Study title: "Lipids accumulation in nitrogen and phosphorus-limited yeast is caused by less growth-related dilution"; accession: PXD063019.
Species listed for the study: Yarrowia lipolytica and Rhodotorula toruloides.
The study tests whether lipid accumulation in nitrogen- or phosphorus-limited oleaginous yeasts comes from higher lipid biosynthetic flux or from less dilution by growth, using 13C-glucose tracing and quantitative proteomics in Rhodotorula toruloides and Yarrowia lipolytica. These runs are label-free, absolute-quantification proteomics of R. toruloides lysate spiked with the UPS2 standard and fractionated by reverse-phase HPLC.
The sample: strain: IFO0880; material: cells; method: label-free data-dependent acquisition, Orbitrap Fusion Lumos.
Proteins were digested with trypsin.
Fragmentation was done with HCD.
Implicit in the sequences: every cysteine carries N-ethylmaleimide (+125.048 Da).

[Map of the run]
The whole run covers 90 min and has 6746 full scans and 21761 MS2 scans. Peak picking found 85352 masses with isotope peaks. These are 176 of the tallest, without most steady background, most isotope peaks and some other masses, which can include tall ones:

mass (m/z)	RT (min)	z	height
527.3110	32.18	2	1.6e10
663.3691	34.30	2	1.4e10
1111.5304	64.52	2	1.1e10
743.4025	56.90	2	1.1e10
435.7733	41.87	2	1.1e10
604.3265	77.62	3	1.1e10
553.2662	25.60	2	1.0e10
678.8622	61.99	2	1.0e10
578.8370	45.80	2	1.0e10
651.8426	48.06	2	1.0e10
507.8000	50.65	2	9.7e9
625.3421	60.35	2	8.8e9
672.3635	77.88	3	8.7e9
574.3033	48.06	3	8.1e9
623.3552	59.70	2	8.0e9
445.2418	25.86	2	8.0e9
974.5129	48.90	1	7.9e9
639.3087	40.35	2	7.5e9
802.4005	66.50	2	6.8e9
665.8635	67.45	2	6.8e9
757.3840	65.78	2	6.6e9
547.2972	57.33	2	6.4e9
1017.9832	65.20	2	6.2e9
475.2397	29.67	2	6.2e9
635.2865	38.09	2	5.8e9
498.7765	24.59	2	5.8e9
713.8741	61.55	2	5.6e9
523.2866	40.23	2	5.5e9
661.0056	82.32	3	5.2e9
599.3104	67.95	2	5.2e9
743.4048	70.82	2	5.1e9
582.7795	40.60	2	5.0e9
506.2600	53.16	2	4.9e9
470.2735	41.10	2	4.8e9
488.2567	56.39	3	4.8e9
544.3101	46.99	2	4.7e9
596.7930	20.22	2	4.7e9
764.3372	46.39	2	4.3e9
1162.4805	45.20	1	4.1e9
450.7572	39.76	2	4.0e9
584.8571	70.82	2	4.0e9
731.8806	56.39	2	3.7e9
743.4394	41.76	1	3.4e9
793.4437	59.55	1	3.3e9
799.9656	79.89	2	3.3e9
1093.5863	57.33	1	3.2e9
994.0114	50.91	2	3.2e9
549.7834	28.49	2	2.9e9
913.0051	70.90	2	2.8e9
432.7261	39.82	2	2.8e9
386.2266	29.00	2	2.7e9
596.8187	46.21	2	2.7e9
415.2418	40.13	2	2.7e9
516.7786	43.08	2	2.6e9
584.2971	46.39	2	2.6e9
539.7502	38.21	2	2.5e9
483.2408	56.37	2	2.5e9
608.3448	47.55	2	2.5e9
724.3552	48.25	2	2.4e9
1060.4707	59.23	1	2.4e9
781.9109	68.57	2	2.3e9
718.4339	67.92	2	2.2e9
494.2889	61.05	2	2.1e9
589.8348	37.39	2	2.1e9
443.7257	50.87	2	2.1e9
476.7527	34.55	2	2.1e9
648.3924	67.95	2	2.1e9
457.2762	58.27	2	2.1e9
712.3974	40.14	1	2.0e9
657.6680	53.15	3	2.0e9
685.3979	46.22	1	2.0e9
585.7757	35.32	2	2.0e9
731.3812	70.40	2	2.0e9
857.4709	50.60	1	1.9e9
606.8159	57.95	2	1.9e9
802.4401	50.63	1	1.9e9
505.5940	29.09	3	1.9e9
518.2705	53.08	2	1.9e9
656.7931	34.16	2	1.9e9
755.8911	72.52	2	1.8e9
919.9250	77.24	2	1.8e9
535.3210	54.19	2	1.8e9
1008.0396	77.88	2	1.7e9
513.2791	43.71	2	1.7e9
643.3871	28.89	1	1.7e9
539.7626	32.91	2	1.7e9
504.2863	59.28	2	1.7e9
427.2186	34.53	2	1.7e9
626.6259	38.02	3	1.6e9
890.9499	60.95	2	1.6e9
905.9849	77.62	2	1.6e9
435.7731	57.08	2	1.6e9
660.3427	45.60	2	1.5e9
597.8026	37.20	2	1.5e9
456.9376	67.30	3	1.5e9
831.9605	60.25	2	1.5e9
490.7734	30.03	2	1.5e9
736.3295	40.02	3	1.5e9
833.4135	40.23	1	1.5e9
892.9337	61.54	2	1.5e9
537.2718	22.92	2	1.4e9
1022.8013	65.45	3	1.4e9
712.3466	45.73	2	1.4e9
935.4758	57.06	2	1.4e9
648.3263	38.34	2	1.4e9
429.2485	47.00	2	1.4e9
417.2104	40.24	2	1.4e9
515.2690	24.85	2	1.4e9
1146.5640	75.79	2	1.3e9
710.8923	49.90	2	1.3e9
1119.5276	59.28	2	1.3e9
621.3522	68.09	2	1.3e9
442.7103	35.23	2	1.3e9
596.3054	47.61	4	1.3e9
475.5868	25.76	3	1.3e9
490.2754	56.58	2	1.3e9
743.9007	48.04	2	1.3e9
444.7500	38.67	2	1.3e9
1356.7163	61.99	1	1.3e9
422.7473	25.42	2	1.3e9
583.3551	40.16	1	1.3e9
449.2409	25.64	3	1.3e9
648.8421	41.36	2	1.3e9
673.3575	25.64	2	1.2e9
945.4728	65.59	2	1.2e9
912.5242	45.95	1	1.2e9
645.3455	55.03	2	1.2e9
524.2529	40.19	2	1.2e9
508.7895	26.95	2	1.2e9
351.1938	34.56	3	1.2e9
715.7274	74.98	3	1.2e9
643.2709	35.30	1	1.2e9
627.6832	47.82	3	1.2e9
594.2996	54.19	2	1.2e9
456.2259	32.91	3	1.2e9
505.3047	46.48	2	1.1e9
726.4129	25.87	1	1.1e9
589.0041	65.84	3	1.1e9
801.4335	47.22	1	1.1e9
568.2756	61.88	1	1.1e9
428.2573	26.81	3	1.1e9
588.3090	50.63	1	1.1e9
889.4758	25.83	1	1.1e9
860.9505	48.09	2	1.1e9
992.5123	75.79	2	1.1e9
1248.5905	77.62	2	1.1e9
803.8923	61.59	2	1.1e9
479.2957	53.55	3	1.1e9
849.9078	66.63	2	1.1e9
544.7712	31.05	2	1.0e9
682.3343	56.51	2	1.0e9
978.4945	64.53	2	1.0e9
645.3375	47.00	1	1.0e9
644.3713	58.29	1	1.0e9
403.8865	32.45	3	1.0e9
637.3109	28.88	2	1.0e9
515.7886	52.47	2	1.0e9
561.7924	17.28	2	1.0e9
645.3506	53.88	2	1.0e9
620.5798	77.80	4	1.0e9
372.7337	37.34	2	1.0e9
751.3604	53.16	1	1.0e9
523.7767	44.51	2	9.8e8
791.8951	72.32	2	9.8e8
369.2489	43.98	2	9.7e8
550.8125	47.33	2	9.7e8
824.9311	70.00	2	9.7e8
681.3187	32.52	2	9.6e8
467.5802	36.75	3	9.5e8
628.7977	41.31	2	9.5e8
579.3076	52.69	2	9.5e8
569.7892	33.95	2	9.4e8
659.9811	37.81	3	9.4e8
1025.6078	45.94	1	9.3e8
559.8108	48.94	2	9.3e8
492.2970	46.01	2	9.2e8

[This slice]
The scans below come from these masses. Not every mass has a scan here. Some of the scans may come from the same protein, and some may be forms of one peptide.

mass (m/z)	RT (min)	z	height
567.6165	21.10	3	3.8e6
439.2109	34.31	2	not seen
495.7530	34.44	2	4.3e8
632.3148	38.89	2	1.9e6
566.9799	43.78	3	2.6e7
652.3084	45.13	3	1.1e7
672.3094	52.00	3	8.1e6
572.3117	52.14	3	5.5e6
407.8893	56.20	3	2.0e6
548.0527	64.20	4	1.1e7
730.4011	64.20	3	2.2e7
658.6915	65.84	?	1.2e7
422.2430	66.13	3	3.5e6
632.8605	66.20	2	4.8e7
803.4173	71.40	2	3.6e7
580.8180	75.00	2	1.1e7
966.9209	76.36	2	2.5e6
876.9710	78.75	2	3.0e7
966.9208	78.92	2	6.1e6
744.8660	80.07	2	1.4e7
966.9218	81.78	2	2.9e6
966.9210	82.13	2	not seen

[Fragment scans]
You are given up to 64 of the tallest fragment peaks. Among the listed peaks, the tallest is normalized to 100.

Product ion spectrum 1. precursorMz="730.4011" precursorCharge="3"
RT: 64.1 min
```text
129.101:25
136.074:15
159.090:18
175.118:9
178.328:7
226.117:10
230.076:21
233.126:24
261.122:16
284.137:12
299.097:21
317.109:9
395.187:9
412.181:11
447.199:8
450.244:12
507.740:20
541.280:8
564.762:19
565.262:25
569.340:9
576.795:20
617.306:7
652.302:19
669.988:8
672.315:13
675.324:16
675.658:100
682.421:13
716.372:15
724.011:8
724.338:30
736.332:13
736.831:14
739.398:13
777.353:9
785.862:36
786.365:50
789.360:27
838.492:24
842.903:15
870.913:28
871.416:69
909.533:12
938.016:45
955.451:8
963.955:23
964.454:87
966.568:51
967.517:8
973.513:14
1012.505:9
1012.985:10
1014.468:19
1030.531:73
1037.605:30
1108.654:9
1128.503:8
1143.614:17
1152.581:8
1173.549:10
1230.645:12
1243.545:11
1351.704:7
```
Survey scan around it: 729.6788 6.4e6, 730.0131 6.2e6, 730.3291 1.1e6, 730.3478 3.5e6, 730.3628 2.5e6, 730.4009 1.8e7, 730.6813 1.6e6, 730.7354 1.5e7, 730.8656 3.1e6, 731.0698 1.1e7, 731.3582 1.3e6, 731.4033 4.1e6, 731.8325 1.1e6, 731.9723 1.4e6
Top candidate: ADKPVEVVENAAGAGVLTHALK, fairly high, 90%
Source protein: Putative UbiE/COQ5 family methyltransferase (AAT19DRAFT_8873, A0A2T0AIF7)
Assignments:
| m/z | ion |
|---|---|
| 129.101 | y1-18 |
| 395.187 | b4-17 |
| 541.280 | b10^2 |
| 569.340 | y5 |
| 576.795 | b11^2 |
| 682.421 | y6 |
| 739.398 | b7 |
| 938.016 | y19^2 |
| 966.568 | y10 |
| 967.517 | b9 |
| 1037.605 | y11 |
| 1108.654 | y12 |
| 1152.581 | b11 |
Likely co-fragmented peptide: YPWGIVEVDNPQHSDFQR, 3+, precursor 729.68. Ions: y1 175.118, b2 261.122, b3 447.199, y3 450.244, b5 617.306, y5 652.302, b6 716.372, y6 789.360, y8 1014.468, b10 1173.549, y10 1243.545

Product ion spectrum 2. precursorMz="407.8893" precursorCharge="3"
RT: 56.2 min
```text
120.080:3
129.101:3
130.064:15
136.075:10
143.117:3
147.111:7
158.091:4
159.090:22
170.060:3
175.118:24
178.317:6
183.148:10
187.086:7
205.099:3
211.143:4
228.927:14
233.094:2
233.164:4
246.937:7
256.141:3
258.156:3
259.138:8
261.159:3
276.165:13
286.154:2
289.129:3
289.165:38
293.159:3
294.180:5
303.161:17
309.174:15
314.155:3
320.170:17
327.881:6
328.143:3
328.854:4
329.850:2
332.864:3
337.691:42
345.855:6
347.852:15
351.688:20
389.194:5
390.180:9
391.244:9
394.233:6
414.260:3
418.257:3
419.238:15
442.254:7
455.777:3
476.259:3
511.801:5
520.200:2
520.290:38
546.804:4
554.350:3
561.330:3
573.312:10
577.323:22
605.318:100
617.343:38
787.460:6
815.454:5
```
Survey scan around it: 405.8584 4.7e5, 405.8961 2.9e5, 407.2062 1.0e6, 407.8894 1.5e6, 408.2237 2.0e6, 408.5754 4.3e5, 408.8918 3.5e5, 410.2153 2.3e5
Top candidate: YRVWPIMTR, high, 99%
Source protein: histidine kinase (FGENESH: predicted gene_2.255, A0A0K3C9L4)
Assignments:
| m/z | ion |
|---|---|
| 136.075 | Imm-Y |
| 158.091 | y1-17 |
| 159.090 | Imm-W |
| 175.118 | y1 |
| 183.148 | int. PI-28 |
| 205.099 | int. MT-28 |
| 211.143 | int. PI |
| 233.094 | int. MT |
| 258.156 | y2-18 |
| 259.138 | y2-17 |
| 276.165 | y2 |
| 286.154 | int. VW |
| 303.161 | b4^2 |
| 309.174 | y5^2 |
| 320.170 | b2 |
| 351.688 | b5^2 |
| 389.194 | y3-18 |
| 390.180 | y3-17 |
| 391.244 | a3 |
| 419.238 | b3 |
| 442.254 | int. RVW |
| 520.290 | y4 |
| 577.323 | a4 |
| 605.318 | b4 |
| 617.343 | y5 |
| 787.460 | a6 |
| 815.454 | b6 |

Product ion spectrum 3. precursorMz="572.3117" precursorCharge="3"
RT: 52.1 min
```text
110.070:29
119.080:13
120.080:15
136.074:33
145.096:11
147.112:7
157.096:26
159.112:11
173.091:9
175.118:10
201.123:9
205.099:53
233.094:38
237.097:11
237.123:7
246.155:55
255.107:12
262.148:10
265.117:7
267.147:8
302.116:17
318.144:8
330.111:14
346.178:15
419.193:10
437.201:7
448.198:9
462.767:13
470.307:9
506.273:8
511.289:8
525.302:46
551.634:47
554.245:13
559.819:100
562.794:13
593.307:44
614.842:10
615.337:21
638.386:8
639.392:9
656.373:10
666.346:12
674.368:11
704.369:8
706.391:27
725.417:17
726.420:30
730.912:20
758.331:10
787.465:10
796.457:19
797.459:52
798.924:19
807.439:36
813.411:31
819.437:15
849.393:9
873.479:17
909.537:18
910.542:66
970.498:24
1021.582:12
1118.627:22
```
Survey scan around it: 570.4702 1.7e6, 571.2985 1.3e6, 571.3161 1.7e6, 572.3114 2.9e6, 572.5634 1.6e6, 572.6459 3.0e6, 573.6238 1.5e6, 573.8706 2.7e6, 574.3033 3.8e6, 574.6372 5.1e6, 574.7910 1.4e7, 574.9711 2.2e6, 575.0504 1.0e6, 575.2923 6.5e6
Top candidate: TH(ox)LTQPPHSIILDAR, fairly high, 90%
Source protein: FGENESH: predicted gene_8.424 protein (FGENESH: predicted gene_8.424, A0A0K3CIB7)
Assignments:
| m/z | ion |
|---|---|
| 110.070 | Imm-H |
| 175.118 | y1 |
| 237.097 | b2-18 |
| 246.155 | y2 |
| 255.107 | b2 |
| 462.767 | y8^2 |
| 511.289 | y9^2 |
| 559.819 | y10^2 |
| 614.842 | y11-18^2 |
| 615.337 | y11-17^2 |
| 674.368 | y12^2 |
| 730.912 | y13^2 |
| 787.465 | y7 |
| 798.924 | y14-17^2 |
| 807.439 | y14^2 |
| 1021.582 | y9 |
| 1118.627 | y10 |

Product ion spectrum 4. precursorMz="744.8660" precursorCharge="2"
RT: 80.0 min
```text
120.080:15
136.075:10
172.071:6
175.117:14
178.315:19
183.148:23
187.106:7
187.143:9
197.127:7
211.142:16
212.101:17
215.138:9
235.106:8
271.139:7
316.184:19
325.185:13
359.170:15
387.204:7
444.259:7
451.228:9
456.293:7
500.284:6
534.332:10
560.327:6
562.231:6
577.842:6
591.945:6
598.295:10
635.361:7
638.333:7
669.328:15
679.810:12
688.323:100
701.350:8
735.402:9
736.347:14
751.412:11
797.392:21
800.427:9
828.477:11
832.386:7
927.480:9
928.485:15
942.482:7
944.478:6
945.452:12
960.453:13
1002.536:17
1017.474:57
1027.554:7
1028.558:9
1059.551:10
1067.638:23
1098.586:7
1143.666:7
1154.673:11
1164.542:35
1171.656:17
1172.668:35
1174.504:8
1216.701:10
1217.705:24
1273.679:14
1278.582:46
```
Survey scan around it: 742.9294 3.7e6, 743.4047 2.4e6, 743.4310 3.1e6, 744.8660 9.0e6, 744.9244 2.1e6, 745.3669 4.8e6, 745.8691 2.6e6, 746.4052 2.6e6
Top candidate: LPNFGYQAFFER, high, 99%
Source protein: RHTO0S01e10308g1_1 (RHTO0S_01e10308g, A0A061AMM1)
Assignments:
| m/z | ion |
|---|---|
| 120.080 | Imm-F |
| 136.075 | Imm-Y |
| 175.117 | y1 |
| 183.148 | a2 |
| 211.142 | b2 |
| 212.101 | int. PN |
| 325.185 | b3 |
| 359.170 | int. PNF |
| 451.228 | y3 |
| 598.295 | y4 |
| 669.328 | y5 |
| 679.810 | y11-17^2 |
| 688.323 | y11^2 |
| 736.347 | precursor-17^2 |
| 797.392 | y6 |
| 960.453 | y7 |
| 1017.474 | y8 |
| 1164.542 | y9 |
| 1278.582 | y10 |

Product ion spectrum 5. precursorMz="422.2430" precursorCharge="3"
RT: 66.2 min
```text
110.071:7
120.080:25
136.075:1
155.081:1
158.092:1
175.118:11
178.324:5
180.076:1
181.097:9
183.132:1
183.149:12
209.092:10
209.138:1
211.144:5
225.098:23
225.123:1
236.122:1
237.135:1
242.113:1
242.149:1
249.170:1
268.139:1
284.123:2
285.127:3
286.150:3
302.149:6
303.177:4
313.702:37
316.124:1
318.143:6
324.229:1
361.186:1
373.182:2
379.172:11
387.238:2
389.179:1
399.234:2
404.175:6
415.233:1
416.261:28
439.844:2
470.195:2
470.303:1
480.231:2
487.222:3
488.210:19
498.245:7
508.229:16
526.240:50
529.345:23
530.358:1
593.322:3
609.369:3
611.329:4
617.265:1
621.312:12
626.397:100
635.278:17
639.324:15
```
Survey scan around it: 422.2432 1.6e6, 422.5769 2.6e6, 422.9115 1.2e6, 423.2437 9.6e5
Top candidate: HSPGFLPLLQR, high, 99%
Source protein: Putative UbiE/COQ5 family methyltransferase (AAT19DRAFT_8873, A0A2T0AIF7)
Assignments:
| m/z | ion |
|---|---|
| 110.071 | Imm-H |
| 120.080 | Imm-F |
| 155.081 | int. PG |
| 158.092 | y1-17 |
| 175.118 | y1 |
| 183.149 | int. LP-28 |
| 211.144 | int. LP |
| 225.098 | b2 |
| 242.113 | int. SPG |
| 242.149 | int. LQ |
| 286.150 | y2-17 |
| 302.149 | int. PGF |
| 303.177 | y2 |
| 313.702 | y5^2 |
| 324.229 | int. LPL |
| 379.172 | b4 |
| 389.179 | int. SPGF |
| 399.234 | y3-17 |
| 415.233 | int. PGFL |
| 416.261 | y3 |
| 498.245 | a5 |
| 508.229 | b5-18 |
| 526.240 | b5 |
| 529.345 | y4 |
| 609.369 | y5-17 |
| 611.329 | a6 |
| 621.312 | b6-18 |
| 626.397 | y5 |
| 639.324 | b6 |

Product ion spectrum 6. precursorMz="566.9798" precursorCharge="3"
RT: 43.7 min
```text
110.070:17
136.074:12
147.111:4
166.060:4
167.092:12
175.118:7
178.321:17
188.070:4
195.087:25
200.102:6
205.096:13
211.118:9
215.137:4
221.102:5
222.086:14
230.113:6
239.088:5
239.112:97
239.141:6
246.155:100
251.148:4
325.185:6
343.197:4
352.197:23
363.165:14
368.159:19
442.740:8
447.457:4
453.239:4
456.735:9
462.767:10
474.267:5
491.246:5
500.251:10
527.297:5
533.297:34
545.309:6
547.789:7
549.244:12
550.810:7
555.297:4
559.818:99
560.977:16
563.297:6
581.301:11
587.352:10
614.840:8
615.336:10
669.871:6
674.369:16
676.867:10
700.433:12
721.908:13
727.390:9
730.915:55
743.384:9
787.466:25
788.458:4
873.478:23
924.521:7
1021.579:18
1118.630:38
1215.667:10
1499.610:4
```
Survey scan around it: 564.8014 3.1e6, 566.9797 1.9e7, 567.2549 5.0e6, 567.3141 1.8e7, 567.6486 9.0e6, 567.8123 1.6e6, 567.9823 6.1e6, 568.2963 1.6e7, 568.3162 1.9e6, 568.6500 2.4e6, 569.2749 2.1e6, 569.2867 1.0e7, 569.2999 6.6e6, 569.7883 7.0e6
Relative to scan 3, this peptide measures about 16.00 Da lighter. Shared peaks include that scan's y2, y7, y8^2, y9, y10, y10^2, y12^2 and y13^2. Shifted by that mass: that scan's b2 to 239.112.
Top candidate: THLTQPPHSIILDAR, high, 99%
Source protein: FGENESH: predicted gene_8.424 protein (FGENESH: predicted gene_8.424, A0A0K3CIB7)
Assignments:
| m/z | ion |
|---|---|
| 110.070 | Imm-H |
| 175.118 | y1 |
| 211.118 | a2 |
| 215.137 | int. LT |
| 221.102 | b2-18 |
| 230.113 | int. TQ |
| 239.112 | b2 |
| 246.155 | y2 |
| 251.148 | int. HL |
| 325.185 | int. LTQ-18 |
| 343.197 | int. LTQ |
| 352.197 | b3 |
| 453.239 | b4 |
| 456.735 | b8^2 |
| 462.767 | y8^2 |
| 474.267 | y4 |
| 491.246 | b9-18^2 |
| 500.251 | b9^2 |
| 533.297 | y14^3 |
| 547.789 | b10-18^2 |
| 550.810 | y10-18^2 |
| 559.818 | y10^2 |
| 560.977 | precursor-18^3 |
| 563.297 | b5-18 |
| 581.301 | b5 |
| 587.352 | y5 |
| 614.840 | y11-18^2 |
| 615.336 | y11-17^2 |
| 669.871 | b12^2 |
| 674.369 | y12^2 |
| 700.433 | y6 |
| 721.908 | y13-18^2 |
| 727.390 | b13^2 |
| 730.915 | y13^2 |
| 787.466 | y7 |
| 924.521 | y8 |
| 1021.579 | y9 |
| 1118.630 | y10 |

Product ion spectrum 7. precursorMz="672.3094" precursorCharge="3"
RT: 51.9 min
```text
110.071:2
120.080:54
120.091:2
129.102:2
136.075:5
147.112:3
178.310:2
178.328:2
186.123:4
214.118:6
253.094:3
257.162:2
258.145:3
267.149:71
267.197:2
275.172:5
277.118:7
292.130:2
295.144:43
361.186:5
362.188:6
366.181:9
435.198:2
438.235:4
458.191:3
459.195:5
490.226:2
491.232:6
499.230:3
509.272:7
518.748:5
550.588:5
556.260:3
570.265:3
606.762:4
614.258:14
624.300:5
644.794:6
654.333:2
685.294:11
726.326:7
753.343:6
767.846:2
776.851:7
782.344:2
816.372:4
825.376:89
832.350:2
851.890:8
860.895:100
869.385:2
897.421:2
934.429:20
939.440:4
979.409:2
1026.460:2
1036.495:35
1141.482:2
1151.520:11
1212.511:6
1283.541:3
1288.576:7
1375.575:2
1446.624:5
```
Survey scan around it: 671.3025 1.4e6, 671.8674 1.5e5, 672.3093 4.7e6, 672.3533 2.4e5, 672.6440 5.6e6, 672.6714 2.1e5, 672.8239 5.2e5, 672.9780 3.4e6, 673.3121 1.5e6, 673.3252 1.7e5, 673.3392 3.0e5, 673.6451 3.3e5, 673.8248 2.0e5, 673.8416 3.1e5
Top candidate: FFAPTYHDPSVEDAYQK, high, 99%
Source protein: histidine kinase (FGENESH: predicted gene_2.255, A0A0K3C9L4)
Assignments:
| m/z | ion |
|---|---|
| 110.071 | Imm-H |
| 120.080 | Imm-F |
| 129.102 | y1-18 |
| 136.075 | Imm-Y |
| 147.112 | y1 |
| 253.094 | int. HD |
| 257.162 | y2-18 |
| 258.145 | y2-17 |
| 267.149 | a2 |
| 275.172 | y2 |
| 292.130 | int. YQ |
| 295.144 | b2 |
| 366.181 | b3 |
| 438.235 | y3 |
| 499.230 | int. PTYH |
| 509.272 | y4 |
| 518.748 | y9^2 |
| 550.588 | y14^3 |
| 614.258 | int. PTYHD |
| 624.300 | y5 |
| 644.794 | y11^2 |
| 726.326 | y12^2 |
| 753.343 | y6 |
| 767.846 | y13-18^2 |
| 776.851 | y13^2 |
| 816.372 | y14-18^2 |
| 825.376 | y14^2 |
| 851.890 | y15-18^2 |
| 860.895 | y15^2 |
| 934.429 | y16^2 |
| 939.440 | y8 |
| 1036.495 | y9 |
| 1151.520 | y10 |
| 1288.576 | y11 |

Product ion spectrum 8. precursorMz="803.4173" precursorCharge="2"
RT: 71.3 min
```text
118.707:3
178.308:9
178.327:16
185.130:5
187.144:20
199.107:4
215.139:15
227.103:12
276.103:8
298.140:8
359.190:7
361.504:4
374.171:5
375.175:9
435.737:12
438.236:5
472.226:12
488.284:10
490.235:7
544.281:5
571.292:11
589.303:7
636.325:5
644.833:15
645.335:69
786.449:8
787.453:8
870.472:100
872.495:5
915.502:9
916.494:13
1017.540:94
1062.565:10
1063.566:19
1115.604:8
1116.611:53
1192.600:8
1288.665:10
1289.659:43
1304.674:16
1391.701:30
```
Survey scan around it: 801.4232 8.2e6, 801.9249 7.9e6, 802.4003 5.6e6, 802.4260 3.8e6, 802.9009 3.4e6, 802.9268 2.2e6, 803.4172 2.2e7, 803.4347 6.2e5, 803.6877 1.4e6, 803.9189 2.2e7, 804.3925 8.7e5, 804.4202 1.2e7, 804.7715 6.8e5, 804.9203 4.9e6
Top candidate: TLSGMVFPQEEIVR, fairly high, 90%
Source protein: FGENESH: predicted gene_8.424 protein (FGENESH: predicted gene_8.424, A0A0K3CIB7)
Assignments:
| m/z | ion |
|---|---|
| 187.144 | a2 |
| 215.139 | b2 |
| 276.103 | int. SGM |
| 359.190 | b4 |
| 435.737 | y7^2 |
| 472.226 | b5-18 |
| 490.235 | b5 |
| 571.292 | b6-18 |
| 589.303 | b6 |
| 870.472 | y7 |
| 1017.540 | y8 |
| 1116.611 | y9 |
| 1304.674 | y11 |
| 1391.701 | y12 |

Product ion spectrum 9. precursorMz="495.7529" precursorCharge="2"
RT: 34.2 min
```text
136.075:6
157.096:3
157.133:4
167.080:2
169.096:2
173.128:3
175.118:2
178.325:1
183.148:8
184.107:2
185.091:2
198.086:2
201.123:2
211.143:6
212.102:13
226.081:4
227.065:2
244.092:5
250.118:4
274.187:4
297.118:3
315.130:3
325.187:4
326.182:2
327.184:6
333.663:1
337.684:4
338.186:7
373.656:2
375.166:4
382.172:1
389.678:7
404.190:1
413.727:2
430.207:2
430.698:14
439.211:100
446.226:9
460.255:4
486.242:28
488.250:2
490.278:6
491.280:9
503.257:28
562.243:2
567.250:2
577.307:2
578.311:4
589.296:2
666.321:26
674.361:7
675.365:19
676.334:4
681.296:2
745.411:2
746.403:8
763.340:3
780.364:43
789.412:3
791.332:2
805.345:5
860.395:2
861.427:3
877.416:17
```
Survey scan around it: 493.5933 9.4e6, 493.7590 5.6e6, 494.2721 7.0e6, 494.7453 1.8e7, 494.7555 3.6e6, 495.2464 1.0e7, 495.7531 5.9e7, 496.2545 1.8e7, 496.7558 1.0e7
Top candidate: LPNYGGDRV, high, 99%
Source protein: Proteasome subunit beta (FGENESH: predicted gene_5.109, A0A0K3CCR2)
Assignments:
| m/z | ion |
|---|---|
| 136.075 | Imm-Y |
| 183.148 | a2 |
| 184.107 | int. PN-28 |
| 211.143 | b2 |
| 212.102 | int. PN |
| 274.187 | y2 |
| 325.187 | b3 |
| 333.663 | y6^2 |
| 375.166 | int. PNY |
| 382.172 | y7-17^2 |
| 430.207 | y8-18^2 |
| 430.698 | y8-17^2 |
| 439.211 | y8^2 |
| 460.255 | a4 |
| 488.250 | b4 |
| 503.257 | y5 |
| 666.321 | y6 |
| 763.340 | y7-17 |
| 780.364 | y7 |
| 860.395 | y8-17 |
| 877.416 | y8 |

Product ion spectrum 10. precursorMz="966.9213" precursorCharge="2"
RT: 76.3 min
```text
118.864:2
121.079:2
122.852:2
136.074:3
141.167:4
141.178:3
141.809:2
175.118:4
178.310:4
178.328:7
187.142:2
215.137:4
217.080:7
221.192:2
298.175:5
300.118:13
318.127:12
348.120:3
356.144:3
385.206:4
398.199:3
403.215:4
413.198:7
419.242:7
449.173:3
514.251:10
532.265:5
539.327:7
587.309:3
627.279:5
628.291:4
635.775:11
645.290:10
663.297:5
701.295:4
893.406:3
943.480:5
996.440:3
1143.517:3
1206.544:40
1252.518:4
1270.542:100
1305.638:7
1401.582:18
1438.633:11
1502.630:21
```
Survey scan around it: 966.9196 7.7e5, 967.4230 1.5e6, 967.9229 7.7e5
Top candidate: TDTITMPTDEM(ox)FDLMR, fairly high, 90% or TDTITMPTDEMFDLM(ox)R, very low, 5%
The site of the modification is ambiguous.
Source protein: FGENESH: predicted gene_8.424 protein (FGENESH: predicted gene_8.424, A0A0K3CIB7)
Assignments, assuming the first:
| m/z | ion |
|---|---|
| 175.118 | y1 |
| 187.142 | int. TI-28 |
| 215.137 | int. TI |
| 217.080 | b2 |
| 300.118 | b3-18 |
| 318.127 | b3 |
| 413.198 | b4-18 |
| 419.242 | y3 |
| 514.251 | b5-18 |
| 532.265 | b5 |
| 635.775 | y10^2 |
| 645.290 | b6-18 |
| 663.297 | b6 |
| 701.295 | y11^2 |
| 1206.544 | y10-64 |
| 1252.518 | b11 |
| 1270.542 | y10 |
| 1401.582 | y11 |
| 1438.633 | y12-64 |
| 1502.630 | y12 |

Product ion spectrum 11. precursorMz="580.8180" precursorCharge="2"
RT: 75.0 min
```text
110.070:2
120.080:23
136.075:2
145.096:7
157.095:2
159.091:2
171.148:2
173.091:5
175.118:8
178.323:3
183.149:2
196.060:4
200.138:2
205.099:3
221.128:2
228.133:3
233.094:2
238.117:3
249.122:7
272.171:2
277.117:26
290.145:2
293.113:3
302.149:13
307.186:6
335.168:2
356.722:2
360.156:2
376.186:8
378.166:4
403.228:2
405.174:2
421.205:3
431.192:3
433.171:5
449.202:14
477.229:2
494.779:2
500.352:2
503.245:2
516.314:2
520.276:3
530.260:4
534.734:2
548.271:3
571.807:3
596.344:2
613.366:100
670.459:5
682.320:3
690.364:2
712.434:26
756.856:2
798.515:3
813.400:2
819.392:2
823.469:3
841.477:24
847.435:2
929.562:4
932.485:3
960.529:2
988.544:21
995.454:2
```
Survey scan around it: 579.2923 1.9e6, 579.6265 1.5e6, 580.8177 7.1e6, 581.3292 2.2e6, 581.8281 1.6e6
Top candidate: ATFEVPLLDR, high, 99%
Source protein: RHTO0S01e06876g1_1 (RHTO0S_01e06876g, A0A061ADX5)
Assignments:
| m/z | ion |
|---|---|
| 120.080 | Imm-F |
| 145.096 | a2 |
| 173.091 | b2 |
| 175.118 | y1 |
| 221.128 | int. TF-28 |
| 249.122 | int. TF |
| 277.117 | int. FE |
| 290.145 | y2 |
| 302.149 | b3-18 |
| 307.186 | y5^2 |
| 356.722 | y6^2 |
| 360.156 | int. TFE-18 |
| 376.186 | int. FEV |
| 378.166 | int. TFE |
| 403.228 | y3 |
| 421.205 | a4 |
| 431.192 | b4-18 |
| 449.202 | b4 |
| 494.779 | y8^2 |
| 516.314 | y4 |
| 520.276 | a5 |
| 530.260 | b5-18 |
| 548.271 | b5 |
| 596.344 | y5-17 |
| 613.366 | y5 |
| 712.434 | y6 |
| 823.469 | y7-18 |
| 841.477 | y7 |
| 988.544 | y8 |
Likely co-fragmented peptide: TMMQGLVLLR, 2+, precursor 581.33. Ions: b2 233.094, y4 500.352, y6 670.459, y7 798.515, y8 929.562

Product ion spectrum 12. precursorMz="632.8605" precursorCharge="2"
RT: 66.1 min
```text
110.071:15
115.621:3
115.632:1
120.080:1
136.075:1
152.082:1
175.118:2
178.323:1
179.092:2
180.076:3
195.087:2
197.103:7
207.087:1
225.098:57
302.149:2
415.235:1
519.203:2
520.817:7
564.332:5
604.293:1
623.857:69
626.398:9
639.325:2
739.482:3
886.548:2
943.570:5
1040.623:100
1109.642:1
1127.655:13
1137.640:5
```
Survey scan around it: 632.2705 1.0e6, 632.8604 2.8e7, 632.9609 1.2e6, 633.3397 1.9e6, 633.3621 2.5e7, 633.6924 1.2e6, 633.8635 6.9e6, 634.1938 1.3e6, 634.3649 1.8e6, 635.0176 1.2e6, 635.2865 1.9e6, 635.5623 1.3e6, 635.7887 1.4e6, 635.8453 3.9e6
Same neutral mass as scan 5, at another charge and at about the same time. Shared peaks include that scan's b2, b6, y1 and y5.
Top candidate: HSPGFLPLLQR, high, 99%
Source protein: Putative UbiE/COQ5 family methyltransferase (AAT19DRAFT_8873, A0A2T0AIF7)
Assignments:
| m/z | ion |
|---|---|
| 110.071 | Imm-H |
| 120.080 | Imm-F |
| 175.118 | y1 |
| 197.103 | a2 |
| 207.087 | b2-18 |
| 225.098 | b2 |
| 302.149 | int. PGF |
| 415.235 | int. PGFL |
| 520.817 | y9^2 |
| 564.332 | y10^2 |
| 623.857 | precursor-18^2 |
| 626.398 | y5 |
| 639.325 | b6 |
| 739.482 | y6 |
| 886.548 | y7 |
| 943.570 | y8 |
| 1040.623 | y9 |
| 1109.642 | y10-18 |
| 1127.655 | y10 |

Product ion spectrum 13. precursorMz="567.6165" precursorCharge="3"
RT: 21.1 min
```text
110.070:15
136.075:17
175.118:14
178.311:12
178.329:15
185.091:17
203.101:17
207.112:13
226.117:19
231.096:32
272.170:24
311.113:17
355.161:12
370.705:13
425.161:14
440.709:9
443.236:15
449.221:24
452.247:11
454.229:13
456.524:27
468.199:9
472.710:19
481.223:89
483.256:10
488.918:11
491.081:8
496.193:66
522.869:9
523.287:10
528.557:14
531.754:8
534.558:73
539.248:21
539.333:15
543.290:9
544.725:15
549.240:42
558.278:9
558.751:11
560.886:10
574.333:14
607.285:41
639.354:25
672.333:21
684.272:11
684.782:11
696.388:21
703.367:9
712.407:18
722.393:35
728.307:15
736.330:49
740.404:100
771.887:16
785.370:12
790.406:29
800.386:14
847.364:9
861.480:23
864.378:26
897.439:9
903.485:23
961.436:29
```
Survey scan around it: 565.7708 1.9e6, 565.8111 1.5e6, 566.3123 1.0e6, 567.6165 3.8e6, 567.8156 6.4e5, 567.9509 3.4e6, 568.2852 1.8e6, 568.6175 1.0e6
Top candidate: TGQRPVTPQEGEM(ox)VR, high, 99%
Source protein: RHTO0S09e04764g1_1 (RHTO0S_09e04764g, A0A061BC26)
Assignments:
| m/z | ion |
|---|---|
| 175.118 | y1 |
| 355.161 | int. PQE |
| 370.705 | b7^2 |
| 443.236 | b4 |
| 449.221 | y8-64^2 |
| 472.710 | y8-17^2 |
| 481.223 | y8^2 |
| 483.256 | b9^2 |
| 523.287 | int. PVTPQ |
| 531.754 | y9^2 |
| 543.290 | y5-64 |
| 607.285 | y5 |
| 639.354 | b6 |
| 672.333 | y6-64 |
| 712.407 | a7 |
| 722.393 | b7-18 |
| 736.330 | y6 |
| 740.404 | b7 |
| 771.887 | y13^2 |
| 800.386 | y14^2 |
| 847.364 | y7-17 |
| 864.378 | y7 |
| 897.439 | y8-64 |
| 961.436 | y8 |

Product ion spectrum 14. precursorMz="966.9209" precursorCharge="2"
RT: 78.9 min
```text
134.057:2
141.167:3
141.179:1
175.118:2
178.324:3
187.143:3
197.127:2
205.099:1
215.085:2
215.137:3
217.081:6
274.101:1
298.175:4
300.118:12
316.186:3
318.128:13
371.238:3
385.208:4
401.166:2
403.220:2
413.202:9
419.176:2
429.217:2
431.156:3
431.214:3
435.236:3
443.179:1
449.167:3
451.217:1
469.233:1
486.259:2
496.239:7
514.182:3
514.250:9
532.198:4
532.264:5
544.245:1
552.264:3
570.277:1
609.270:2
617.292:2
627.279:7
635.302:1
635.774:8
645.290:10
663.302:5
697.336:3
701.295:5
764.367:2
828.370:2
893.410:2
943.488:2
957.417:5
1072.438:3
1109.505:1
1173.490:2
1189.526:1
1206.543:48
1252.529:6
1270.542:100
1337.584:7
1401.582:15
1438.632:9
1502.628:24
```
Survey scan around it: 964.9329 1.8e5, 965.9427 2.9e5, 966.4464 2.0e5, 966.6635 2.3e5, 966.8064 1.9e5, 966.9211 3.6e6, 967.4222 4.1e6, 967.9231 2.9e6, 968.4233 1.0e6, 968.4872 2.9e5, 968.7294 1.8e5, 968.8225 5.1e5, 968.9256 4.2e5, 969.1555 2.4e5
Same precursor as scan 10, but 3 min later. A modification may sit on another residue here, which would move the fragments between the two sites. Recurring here: scan 10's b5, b6, y1, y10, y10^2, y11, y11^2 and y12.
Top candidate: TDTITMPTDEMFDLM(ox)R, high, 99%
Source protein: FGENESH: predicted gene_8.424 protein (FGENESH: predicted gene_8.424, A0A0K3CIB7)
Assignments:
| m/z | ion |
|---|---|
| 175.118 | y1 |
| 187.143 | int. TI-28 |
| 197.127 | int. TI-18 |
| 215.137 | int. TI |
| 217.081 | b2 |
| 298.175 | int. TIT-18 |
| 300.118 | b3-18 |
| 316.186 | int. TIT |
| 318.128 | b3 |
| 371.238 | y3-64 |
| 403.220 | a4 |
| 413.202 | b4-18 |
| 431.214 | b4 |
| 435.236 | y3 |
| 443.179 | int. PTDE |
| 514.250 | b5-18 |
| 532.264 | b5 |
| 635.302 | a6 |
| 635.774 | y10^2 |
| 645.290 | b6-18 |
| 663.302 | b6 |
| 697.336 | y5 |
| 701.295 | y11^2 |
| 828.370 | y6 |
| 957.417 | y7 |
| 1072.438 | y8 |
| 1173.490 | y9 |
| 1206.543 | y10-64 |
| 1252.529 | y10-18 |
| 1270.542 | y10 |
| 1337.584 | y11-64 |
| 1401.582 | y11 |
| 1438.632 | y12-64 |
| 1502.628 | y12 |

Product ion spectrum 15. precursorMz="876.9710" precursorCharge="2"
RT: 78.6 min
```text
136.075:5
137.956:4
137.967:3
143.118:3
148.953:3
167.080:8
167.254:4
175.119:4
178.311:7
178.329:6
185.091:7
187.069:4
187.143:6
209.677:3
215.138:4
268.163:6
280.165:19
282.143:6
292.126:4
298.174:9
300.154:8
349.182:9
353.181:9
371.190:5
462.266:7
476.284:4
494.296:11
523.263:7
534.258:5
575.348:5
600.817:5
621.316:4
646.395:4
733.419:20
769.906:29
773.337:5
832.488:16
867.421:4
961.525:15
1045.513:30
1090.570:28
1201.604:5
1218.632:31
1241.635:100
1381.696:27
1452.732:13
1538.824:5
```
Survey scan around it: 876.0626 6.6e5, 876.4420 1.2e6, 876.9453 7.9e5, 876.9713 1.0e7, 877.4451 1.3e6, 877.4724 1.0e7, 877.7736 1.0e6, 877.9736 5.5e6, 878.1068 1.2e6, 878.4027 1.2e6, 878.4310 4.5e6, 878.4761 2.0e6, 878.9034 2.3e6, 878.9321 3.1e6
Top candidate: TLPSLPVPTLEETAER, fairly high, 90%
Source protein: Nucleolar GTP-binding protein 2 (FGENESH: predicted gene_5.436, A0A0K3CET4)
Assignments:
| m/z | ion |
|---|---|
| 175.119 | y1 |
| 187.143 | a2 |
| 215.138 | b2 |
| 280.165 | int. LPS-18 |
| 298.174 | int. LPS |
| 494.296 | b5-18 |
| 523.263 | y9^2 |
| 621.316 | y11^2 |
| 769.906 | y14^2 |
| 1045.513 | y9 |
| 1241.635 | y11 |

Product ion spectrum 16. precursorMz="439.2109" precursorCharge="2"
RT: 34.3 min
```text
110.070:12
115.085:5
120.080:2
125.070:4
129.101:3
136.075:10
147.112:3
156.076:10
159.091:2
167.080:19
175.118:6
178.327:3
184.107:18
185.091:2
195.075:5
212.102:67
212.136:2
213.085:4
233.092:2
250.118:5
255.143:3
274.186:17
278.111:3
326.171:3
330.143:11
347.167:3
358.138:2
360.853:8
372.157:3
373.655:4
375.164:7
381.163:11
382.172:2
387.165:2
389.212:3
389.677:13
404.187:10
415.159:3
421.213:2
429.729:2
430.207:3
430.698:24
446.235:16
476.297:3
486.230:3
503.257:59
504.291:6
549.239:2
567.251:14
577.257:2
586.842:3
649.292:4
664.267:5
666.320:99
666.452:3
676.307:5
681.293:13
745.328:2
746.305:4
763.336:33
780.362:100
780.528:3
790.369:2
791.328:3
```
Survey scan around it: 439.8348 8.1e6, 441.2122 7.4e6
Against scan 9, the neutral mass is about 113.08 Da lighter. Shared peaks include that scan's y2, y5, y6 and y7. Moved by the same mass: that scan's b3 to 212.102 (b2 here), b4 to 375.164 (b3 here).
Top candidate: PNYGGDRV, high, 99%
Source protein: Proteasome subunit beta (FGENESH: predicted gene_5.109, A0A0K3CCR2)
Assignments:
| m/z | ion |
|---|---|
| 136.075 | Imm-Y |
| 184.107 | a2 |
| 195.075 | b2-17 |
| 212.102 | b2 |
| 250.118 | int. NY-28 |
| 274.186 | y2 |
| 278.111 | int. NY |
| 347.167 | a3 |
| 358.138 | b3-17 |
| 372.157 | b7-17^2 |
| 375.164 | b3 |
| 382.172 | y7-17^2 |
| 389.212 | y3 |
| 415.159 | b4-17 |
| 430.207 | precursor-18^2 |
| 430.698 | precursor-17^2 |
| 446.235 | y4 |
| 486.230 | y5-17 |
| 503.257 | y5 |
| 649.292 | y6-17 |
| 666.320 | y6 |
| 763.336 | y7-17 |
| 780.362 | y7 |

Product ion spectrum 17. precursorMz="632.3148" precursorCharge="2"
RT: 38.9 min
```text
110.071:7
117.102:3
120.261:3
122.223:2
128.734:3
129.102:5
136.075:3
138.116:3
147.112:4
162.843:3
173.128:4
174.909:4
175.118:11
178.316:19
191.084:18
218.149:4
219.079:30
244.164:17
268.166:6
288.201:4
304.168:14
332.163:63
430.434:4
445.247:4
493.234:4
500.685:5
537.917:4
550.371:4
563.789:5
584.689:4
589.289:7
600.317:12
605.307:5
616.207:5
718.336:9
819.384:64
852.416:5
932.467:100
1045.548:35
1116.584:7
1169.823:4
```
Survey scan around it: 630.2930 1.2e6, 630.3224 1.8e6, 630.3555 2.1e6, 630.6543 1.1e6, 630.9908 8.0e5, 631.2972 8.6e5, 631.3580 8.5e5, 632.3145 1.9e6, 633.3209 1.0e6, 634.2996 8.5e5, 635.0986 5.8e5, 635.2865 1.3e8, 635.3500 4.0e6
Top candidate: M(ox)AIITEEGVER, high, 99%
Source protein: Proteasome subunit beta (FGENESH: predicted gene_5.109, A0A0K3CCR2)
Assignments:
| m/z | ion |
|---|---|
| 175.118 | y1 |
| 191.084 | a2 |
| 219.079 | b2 |
| 268.166 | b3-64 |
| 304.168 | a3 |
| 332.163 | b3 |
| 445.247 | b4 |
| 589.289 | y5 |
| 600.317 | precursor-64^2 |
| 718.336 | y6 |
| 819.384 | y7 |
| 932.467 | y8 |
| 1045.548 | y9 |
| 1116.584 | y10 |

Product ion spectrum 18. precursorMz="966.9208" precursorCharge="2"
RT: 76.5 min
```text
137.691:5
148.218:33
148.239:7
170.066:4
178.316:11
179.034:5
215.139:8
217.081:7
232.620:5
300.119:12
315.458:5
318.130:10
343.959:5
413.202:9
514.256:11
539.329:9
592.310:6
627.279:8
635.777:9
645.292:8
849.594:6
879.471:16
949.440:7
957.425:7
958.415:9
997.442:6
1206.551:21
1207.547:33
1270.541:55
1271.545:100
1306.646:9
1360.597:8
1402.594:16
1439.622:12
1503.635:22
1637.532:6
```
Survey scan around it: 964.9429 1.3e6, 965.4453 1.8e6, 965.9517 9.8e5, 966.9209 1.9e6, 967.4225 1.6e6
Top candidate: TDTITMPTDEMFDLM(ox)R, low, 50% or TDTITMPTDEM(ox)FDLMR, low, 40%
The site of the modification is ambiguous.
Source protein: FGENESH: predicted gene_8.424 protein (FGENESH: predicted gene_8.424, A0A0K3CIB7)
Assignments, assuming the first:
| m/z | ion |
|---|---|
| 217.081 | b2 |
| 300.119 | b3-18 |
| 318.130 | b3 |
| 413.202 | b4-18 |
| 514.256 | b5-18 |
| 635.777 | y10^2 |
| 645.292 | b6-18 |
| 957.425 | y7 |
| 958.415 | precursor-17^2 |
| 1206.551 | y10-64 |
| 1270.541 | y10 |

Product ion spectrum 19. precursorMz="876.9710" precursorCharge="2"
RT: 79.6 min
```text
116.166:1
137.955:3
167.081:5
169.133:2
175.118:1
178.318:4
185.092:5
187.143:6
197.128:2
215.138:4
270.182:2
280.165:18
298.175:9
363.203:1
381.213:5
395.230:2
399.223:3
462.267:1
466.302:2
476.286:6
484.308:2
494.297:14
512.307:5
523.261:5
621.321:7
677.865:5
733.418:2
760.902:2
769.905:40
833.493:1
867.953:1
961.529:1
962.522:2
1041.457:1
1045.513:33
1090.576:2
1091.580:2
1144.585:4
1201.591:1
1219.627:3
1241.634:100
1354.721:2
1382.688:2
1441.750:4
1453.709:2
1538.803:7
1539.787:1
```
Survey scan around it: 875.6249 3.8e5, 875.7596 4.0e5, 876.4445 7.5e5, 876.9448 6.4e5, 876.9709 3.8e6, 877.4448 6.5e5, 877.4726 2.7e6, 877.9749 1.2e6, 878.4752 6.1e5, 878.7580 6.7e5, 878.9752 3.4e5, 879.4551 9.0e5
Same precursor as scan 15. The peaks in common include that scan's b2, y1, y9, y9^2, y11, y11^2 and y14^2.
Top candidate: TLPSLPVPTLEETAER, fairly high, 90%
Source protein: Nucleolar GTP-binding protein 2 (FGENESH: predicted gene_5.436, A0A0K3CET4)
Assignments:
| m/z | ion |
|---|---|
| 167.081 | int. PS-18 |
| 175.118 | y1 |
| 185.092 | int. PS |
| 187.143 | a2 |
| 197.128 | b2-18 |
| 215.138 | b2 |
| 280.165 | int. LPS-18 |
| 298.175 | int. LPS |
| 381.213 | b4-18 |
| 395.230 | int. PSLP |
| 399.223 | b4 |
| 494.297 | b5-18 |
| 512.307 | b5 |
| 523.261 | y9^2 |
| 621.321 | y11^2 |
| 677.865 | y12^2 |
| 760.902 | y14-18^2 |
| 769.905 | y14^2 |
| 1045.513 | y9 |
| 1144.585 | y10 |
| 1241.634 | y11 |
| 1354.721 | y12 |
| 1441.750 | y13 |
| 1538.803 | y14 |

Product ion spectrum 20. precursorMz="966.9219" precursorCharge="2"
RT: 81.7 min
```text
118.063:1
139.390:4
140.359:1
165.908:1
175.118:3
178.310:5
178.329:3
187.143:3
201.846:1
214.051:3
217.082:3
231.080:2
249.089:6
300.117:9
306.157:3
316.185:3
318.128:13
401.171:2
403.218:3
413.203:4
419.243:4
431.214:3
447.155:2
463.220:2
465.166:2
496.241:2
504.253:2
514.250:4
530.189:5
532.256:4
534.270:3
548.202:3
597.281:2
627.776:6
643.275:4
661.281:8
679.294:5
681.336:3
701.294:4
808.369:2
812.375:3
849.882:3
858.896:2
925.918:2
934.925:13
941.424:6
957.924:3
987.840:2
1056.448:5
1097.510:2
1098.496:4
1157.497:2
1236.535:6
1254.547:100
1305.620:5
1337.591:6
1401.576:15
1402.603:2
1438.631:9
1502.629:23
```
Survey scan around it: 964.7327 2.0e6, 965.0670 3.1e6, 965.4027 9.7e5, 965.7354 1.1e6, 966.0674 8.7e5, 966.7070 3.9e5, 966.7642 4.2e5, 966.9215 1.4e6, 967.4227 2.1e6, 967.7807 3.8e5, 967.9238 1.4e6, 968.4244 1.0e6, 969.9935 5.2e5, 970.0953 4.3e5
The same precursor as scan 10, but 5 min later. A modification may sit on another residue here, which would move the fragments between the two sites. Recurring here: that scan's b2, b3, b5, y1, y3, y11, y11^2 and y12.
Top candidate: TDTITM(ox)PTDEMFDLMR, high, 99%
Source protein: FGENESH: predicted gene_8.424 protein (FGENESH: predicted gene_8.424, A0A0K3CIB7)
Assignments:
| m/z | ion |
|---|---|
| 175.118 | y1 |
| 217.082 | b2 |
| 231.080 | int. TM(ox)-18 |
| 249.089 | int. TM(ox) |
| 300.117 | b3-18 |
| 306.157 | y2 |
| 316.185 | int. TIT |
| 318.128 | b3 |
| 403.218 | a4 |
| 413.203 | b4-18 |
| 419.243 | y3 |
| 431.214 | b4 |
| 463.220 | int. TITM(ox) |
| 514.250 | b5-18 |
| 532.256 | b5 |
| 534.270 | y4 |
| 627.776 | y10^2 |
| 661.281 | b6-18 |
| 679.294 | b6 |
| 681.336 | y5 |
| 701.294 | y11^2 |
| 808.369 | y13^2 |
| 812.375 | y6 |
| 849.882 | y14-18^2 |
| 858.896 | y14^2 |
| 934.925 | precursor-64^2 |
| 941.424 | y7 |
| 957.924 | precursor-18^2 |
| 1056.448 | y8 |
| 1157.497 | y9 |
| 1236.535 | y10-18 |
| 1254.547 | y10 |
| 1337.591 | y11-64 |
| 1401.576 | y11 |
| 1438.631 | y12-64 |
| 1502.629 | y12 |

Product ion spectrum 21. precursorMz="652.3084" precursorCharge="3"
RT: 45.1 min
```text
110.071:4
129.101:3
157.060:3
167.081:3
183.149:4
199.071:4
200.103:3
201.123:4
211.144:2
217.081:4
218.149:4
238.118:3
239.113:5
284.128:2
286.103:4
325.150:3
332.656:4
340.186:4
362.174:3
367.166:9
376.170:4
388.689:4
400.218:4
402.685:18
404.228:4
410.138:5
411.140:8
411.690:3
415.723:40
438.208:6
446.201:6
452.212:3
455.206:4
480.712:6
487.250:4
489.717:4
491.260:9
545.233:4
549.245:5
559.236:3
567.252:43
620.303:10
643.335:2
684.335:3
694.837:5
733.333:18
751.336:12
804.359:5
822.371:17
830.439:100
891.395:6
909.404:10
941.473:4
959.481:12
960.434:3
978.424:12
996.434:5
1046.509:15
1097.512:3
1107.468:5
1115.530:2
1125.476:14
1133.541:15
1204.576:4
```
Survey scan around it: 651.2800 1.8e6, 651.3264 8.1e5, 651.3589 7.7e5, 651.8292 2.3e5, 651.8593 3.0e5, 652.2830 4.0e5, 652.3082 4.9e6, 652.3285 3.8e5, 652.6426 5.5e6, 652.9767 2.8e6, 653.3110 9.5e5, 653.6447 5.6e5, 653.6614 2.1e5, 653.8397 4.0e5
Top candidate: HTAQEPSASSEPLESWAK, high, 99%
Source protein: Nucleolar GTP-binding protein 2 (FGENESH: predicted gene_5.436, A0A0K3CET4)
Assignments:
| m/z | ion |
|---|---|
| 110.071 | Imm-H |
| 129.101 | y1-18 |
| 183.149 | int. PL-28 |
| 199.071 | int. SE-18 |
| 200.103 | int. AQ |
| 201.123 | y2-17 |
| 211.144 | int. PL |
| 217.081 | int. SE |
| 218.149 | y2 |
| 239.113 | b2 |
| 284.128 | b5^2 |
| 332.656 | b6^2 |
| 340.186 | int. EPL |
| 367.166 | b7-18^2 |
| 376.170 | b7^2 |
| 402.685 | b8-18^2 |
| 404.228 | y3 |
| 411.690 | b8^2 |
| 415.723 | y7^2 |
| 438.208 | b4 |
| 446.201 | b9-18^2 |
| 455.206 | b9^2 |
| 489.717 | b10-18^2 |
| 491.260 | y4 |
| 549.245 | b5-18 |
| 559.236 | int. PSASSE |
| 567.252 | b5 |
| 620.303 | y5 |
| 684.335 | int. PLESWA |
| 694.837 | y13^2 |
| 751.336 | b7 |
| 804.359 | b8-18 |
| 822.371 | b8 |
| 830.439 | y7 |
| 891.395 | b9-18 |
| 909.404 | b9 |
| 941.473 | y8-18 |
| 959.481 | y8 |
| 978.424 | b10-18 |
| 996.434 | b10 |
| 1046.509 | y9 |
| 1107.468 | b11-18 |
| 1115.530 | y10-18 |
| 1125.476 | b11 |
| 1133.541 | y10 |
| 1204.576 | y11 |

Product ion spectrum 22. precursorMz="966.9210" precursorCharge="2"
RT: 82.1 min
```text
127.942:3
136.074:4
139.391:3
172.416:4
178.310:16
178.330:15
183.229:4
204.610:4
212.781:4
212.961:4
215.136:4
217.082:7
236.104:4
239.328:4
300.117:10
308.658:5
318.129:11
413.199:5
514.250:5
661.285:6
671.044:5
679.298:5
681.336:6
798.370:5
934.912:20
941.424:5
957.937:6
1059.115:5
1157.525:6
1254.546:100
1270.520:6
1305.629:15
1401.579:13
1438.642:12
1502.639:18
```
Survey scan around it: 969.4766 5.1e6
The same precursor as scan 14, but 3 min later. A modification may sit on another residue here, which would move the fragments between the two sites. Recurring here: that scan's b2, b3, y11 and y12.
Top candidate: TDTITM(ox)PTDEMFDLMR, fairly high, 90%
Source protein: FGENESH: predicted gene_8.424 protein (FGENESH: predicted gene_8.424, A0A0K3CIB7)
Assignments:
| m/z | ion |
|---|---|
| 217.082 | b2 |
| 300.117 | b3-18 |
| 318.129 | b3 |
| 413.199 | b4-18 |
| 514.250 | b5-18 |
| 661.285 | b6-18 |
| 679.298 | b6 |
| 681.336 | y5 |
| 941.424 | y7 |
| 1254.546 | y10 |
| 1401.579 | y11 |
| 1502.639 | y12 |

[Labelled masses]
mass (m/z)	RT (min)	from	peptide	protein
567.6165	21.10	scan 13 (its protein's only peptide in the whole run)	TGQRPVTPQEGEM(ox)VR	RHTO0S09e04764g1_1 (A0A061BC26) (rests on one peptide)
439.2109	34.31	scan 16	PNYGGDRV	Proteasome subunit beta (A0A0K3CCR2)
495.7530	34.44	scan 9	LPNYGGDRV	Proteasome subunit beta (A0A0K3CCR2)
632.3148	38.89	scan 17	M(ox)AIITEEGVER	Proteasome subunit beta (A0A0K3CCR2)
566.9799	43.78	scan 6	THLTQPPHSIILDAR	FGENESH: predicted gene_8.424 protein (A0A0K3CIB7)
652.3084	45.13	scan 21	HTAQEPSASSEPLESWAK	Nucleolar GTP-binding protein 2 (A0A0K3CET4)
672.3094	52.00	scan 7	FFAPTYHDPSVEDAYQK	histidine kinase (A0A0K3C9L4)
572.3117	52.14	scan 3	TH(ox)LTQPPHSIILDAR	FGENESH: predicted gene_8.424 protein (A0A0K3CIB7)
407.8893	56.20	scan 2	YRVWPIMTR	histidine kinase (A0A0K3C9L4)
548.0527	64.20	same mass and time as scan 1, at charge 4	ADKPVEVVENAAGAGVLTHALK	Putative UbiE/COQ5 family methyltransferase (A0A2T0AIF7)
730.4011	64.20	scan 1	ADKPVEVVENAAGAGVLTHALK	Putative UbiE/COQ5 family methyltransferase (A0A2T0AIF7)
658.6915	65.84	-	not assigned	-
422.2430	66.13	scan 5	HSPGFLPLLQR	Putative UbiE/COQ5 family methyltransferase (A0A2T0AIF7)
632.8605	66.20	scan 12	HSPGFLPLLQR	Putative UbiE/COQ5 family methyltransferase (A0A2T0AIF7)
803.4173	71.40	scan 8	TLSGMVFPQEEIVR	FGENESH: predicted gene_8.424 protein (A0A0K3CIB7)
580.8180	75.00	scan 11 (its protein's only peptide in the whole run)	ATFEVPLLDR	RHTO0S01e06876g1_1 (A0A061ADX5) (rests on one peptide)
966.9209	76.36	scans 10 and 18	TDTITMPTDEM(ox)FDLMR (site uncertain)	FGENESH: predicted gene_8.424 protein (A0A0K3CIB7)
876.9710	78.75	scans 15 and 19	TLPSLPVPTLEETAER	Nucleolar GTP-binding protein 2 (A0A0K3CET4)
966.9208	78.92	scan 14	TDTITMPTDEMFDLM(ox)R	FGENESH: predicted gene_8.424 protein (A0A0K3CIB7)
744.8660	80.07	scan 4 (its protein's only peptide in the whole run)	LPNFGYQAFFER	RHTO0S01e10308g1_1 (A0A061AMM1) (rests on one peptide)
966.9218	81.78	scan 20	TDTITM(ox)PTDEMFDLMR	FGENESH: predicted gene_8.424 protein (A0A0K3CIB7)
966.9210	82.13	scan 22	TDTITM(ox)PTDEMFDLMR	FGENESH: predicted gene_8.424 protein (A0A0K3CIB7)

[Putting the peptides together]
- Scans 1, 5 and 12: 2 peptides of Putative UbiE/COQ5 family methyltransferase (AAT19DRAFT_8873, A0A2T0AIF7). These scans cover residues 71-92 and 183-193 of its 292 residues.
- Scans 2 and 7: 2 peptides of histidine kinase (FGENESH: predicted gene_2.255, A0A0K3C9L4). These scans cover residues 198-223 of its 1143 residues.
- Scans 3, 6, 8, 10, 14, 18, 20 and 22: 3 peptides of FGENESH: predicted gene_8.424 protein (FGENESH: predicted gene_8.424, A0A0K3CIB7). These scans cover residues 63-78, 125-139 and 197-210 of its 433 residues.
- Scans 9, 16 and 17: 3 peptides of Proteasome subunit beta (FGENESH: predicted gene_5.109, A0A0K3CCR2). These scans cover residues 199-209 and 217-225 of its 225 residues.
- Scans 15, 19 and 21: 2 peptides of Nucleolar GTP-binding protein 2 (FGENESH: predicted gene_5.436, A0A0K3CET4). These scans cover residues 829-844 and 853-870 of its 1427 residues.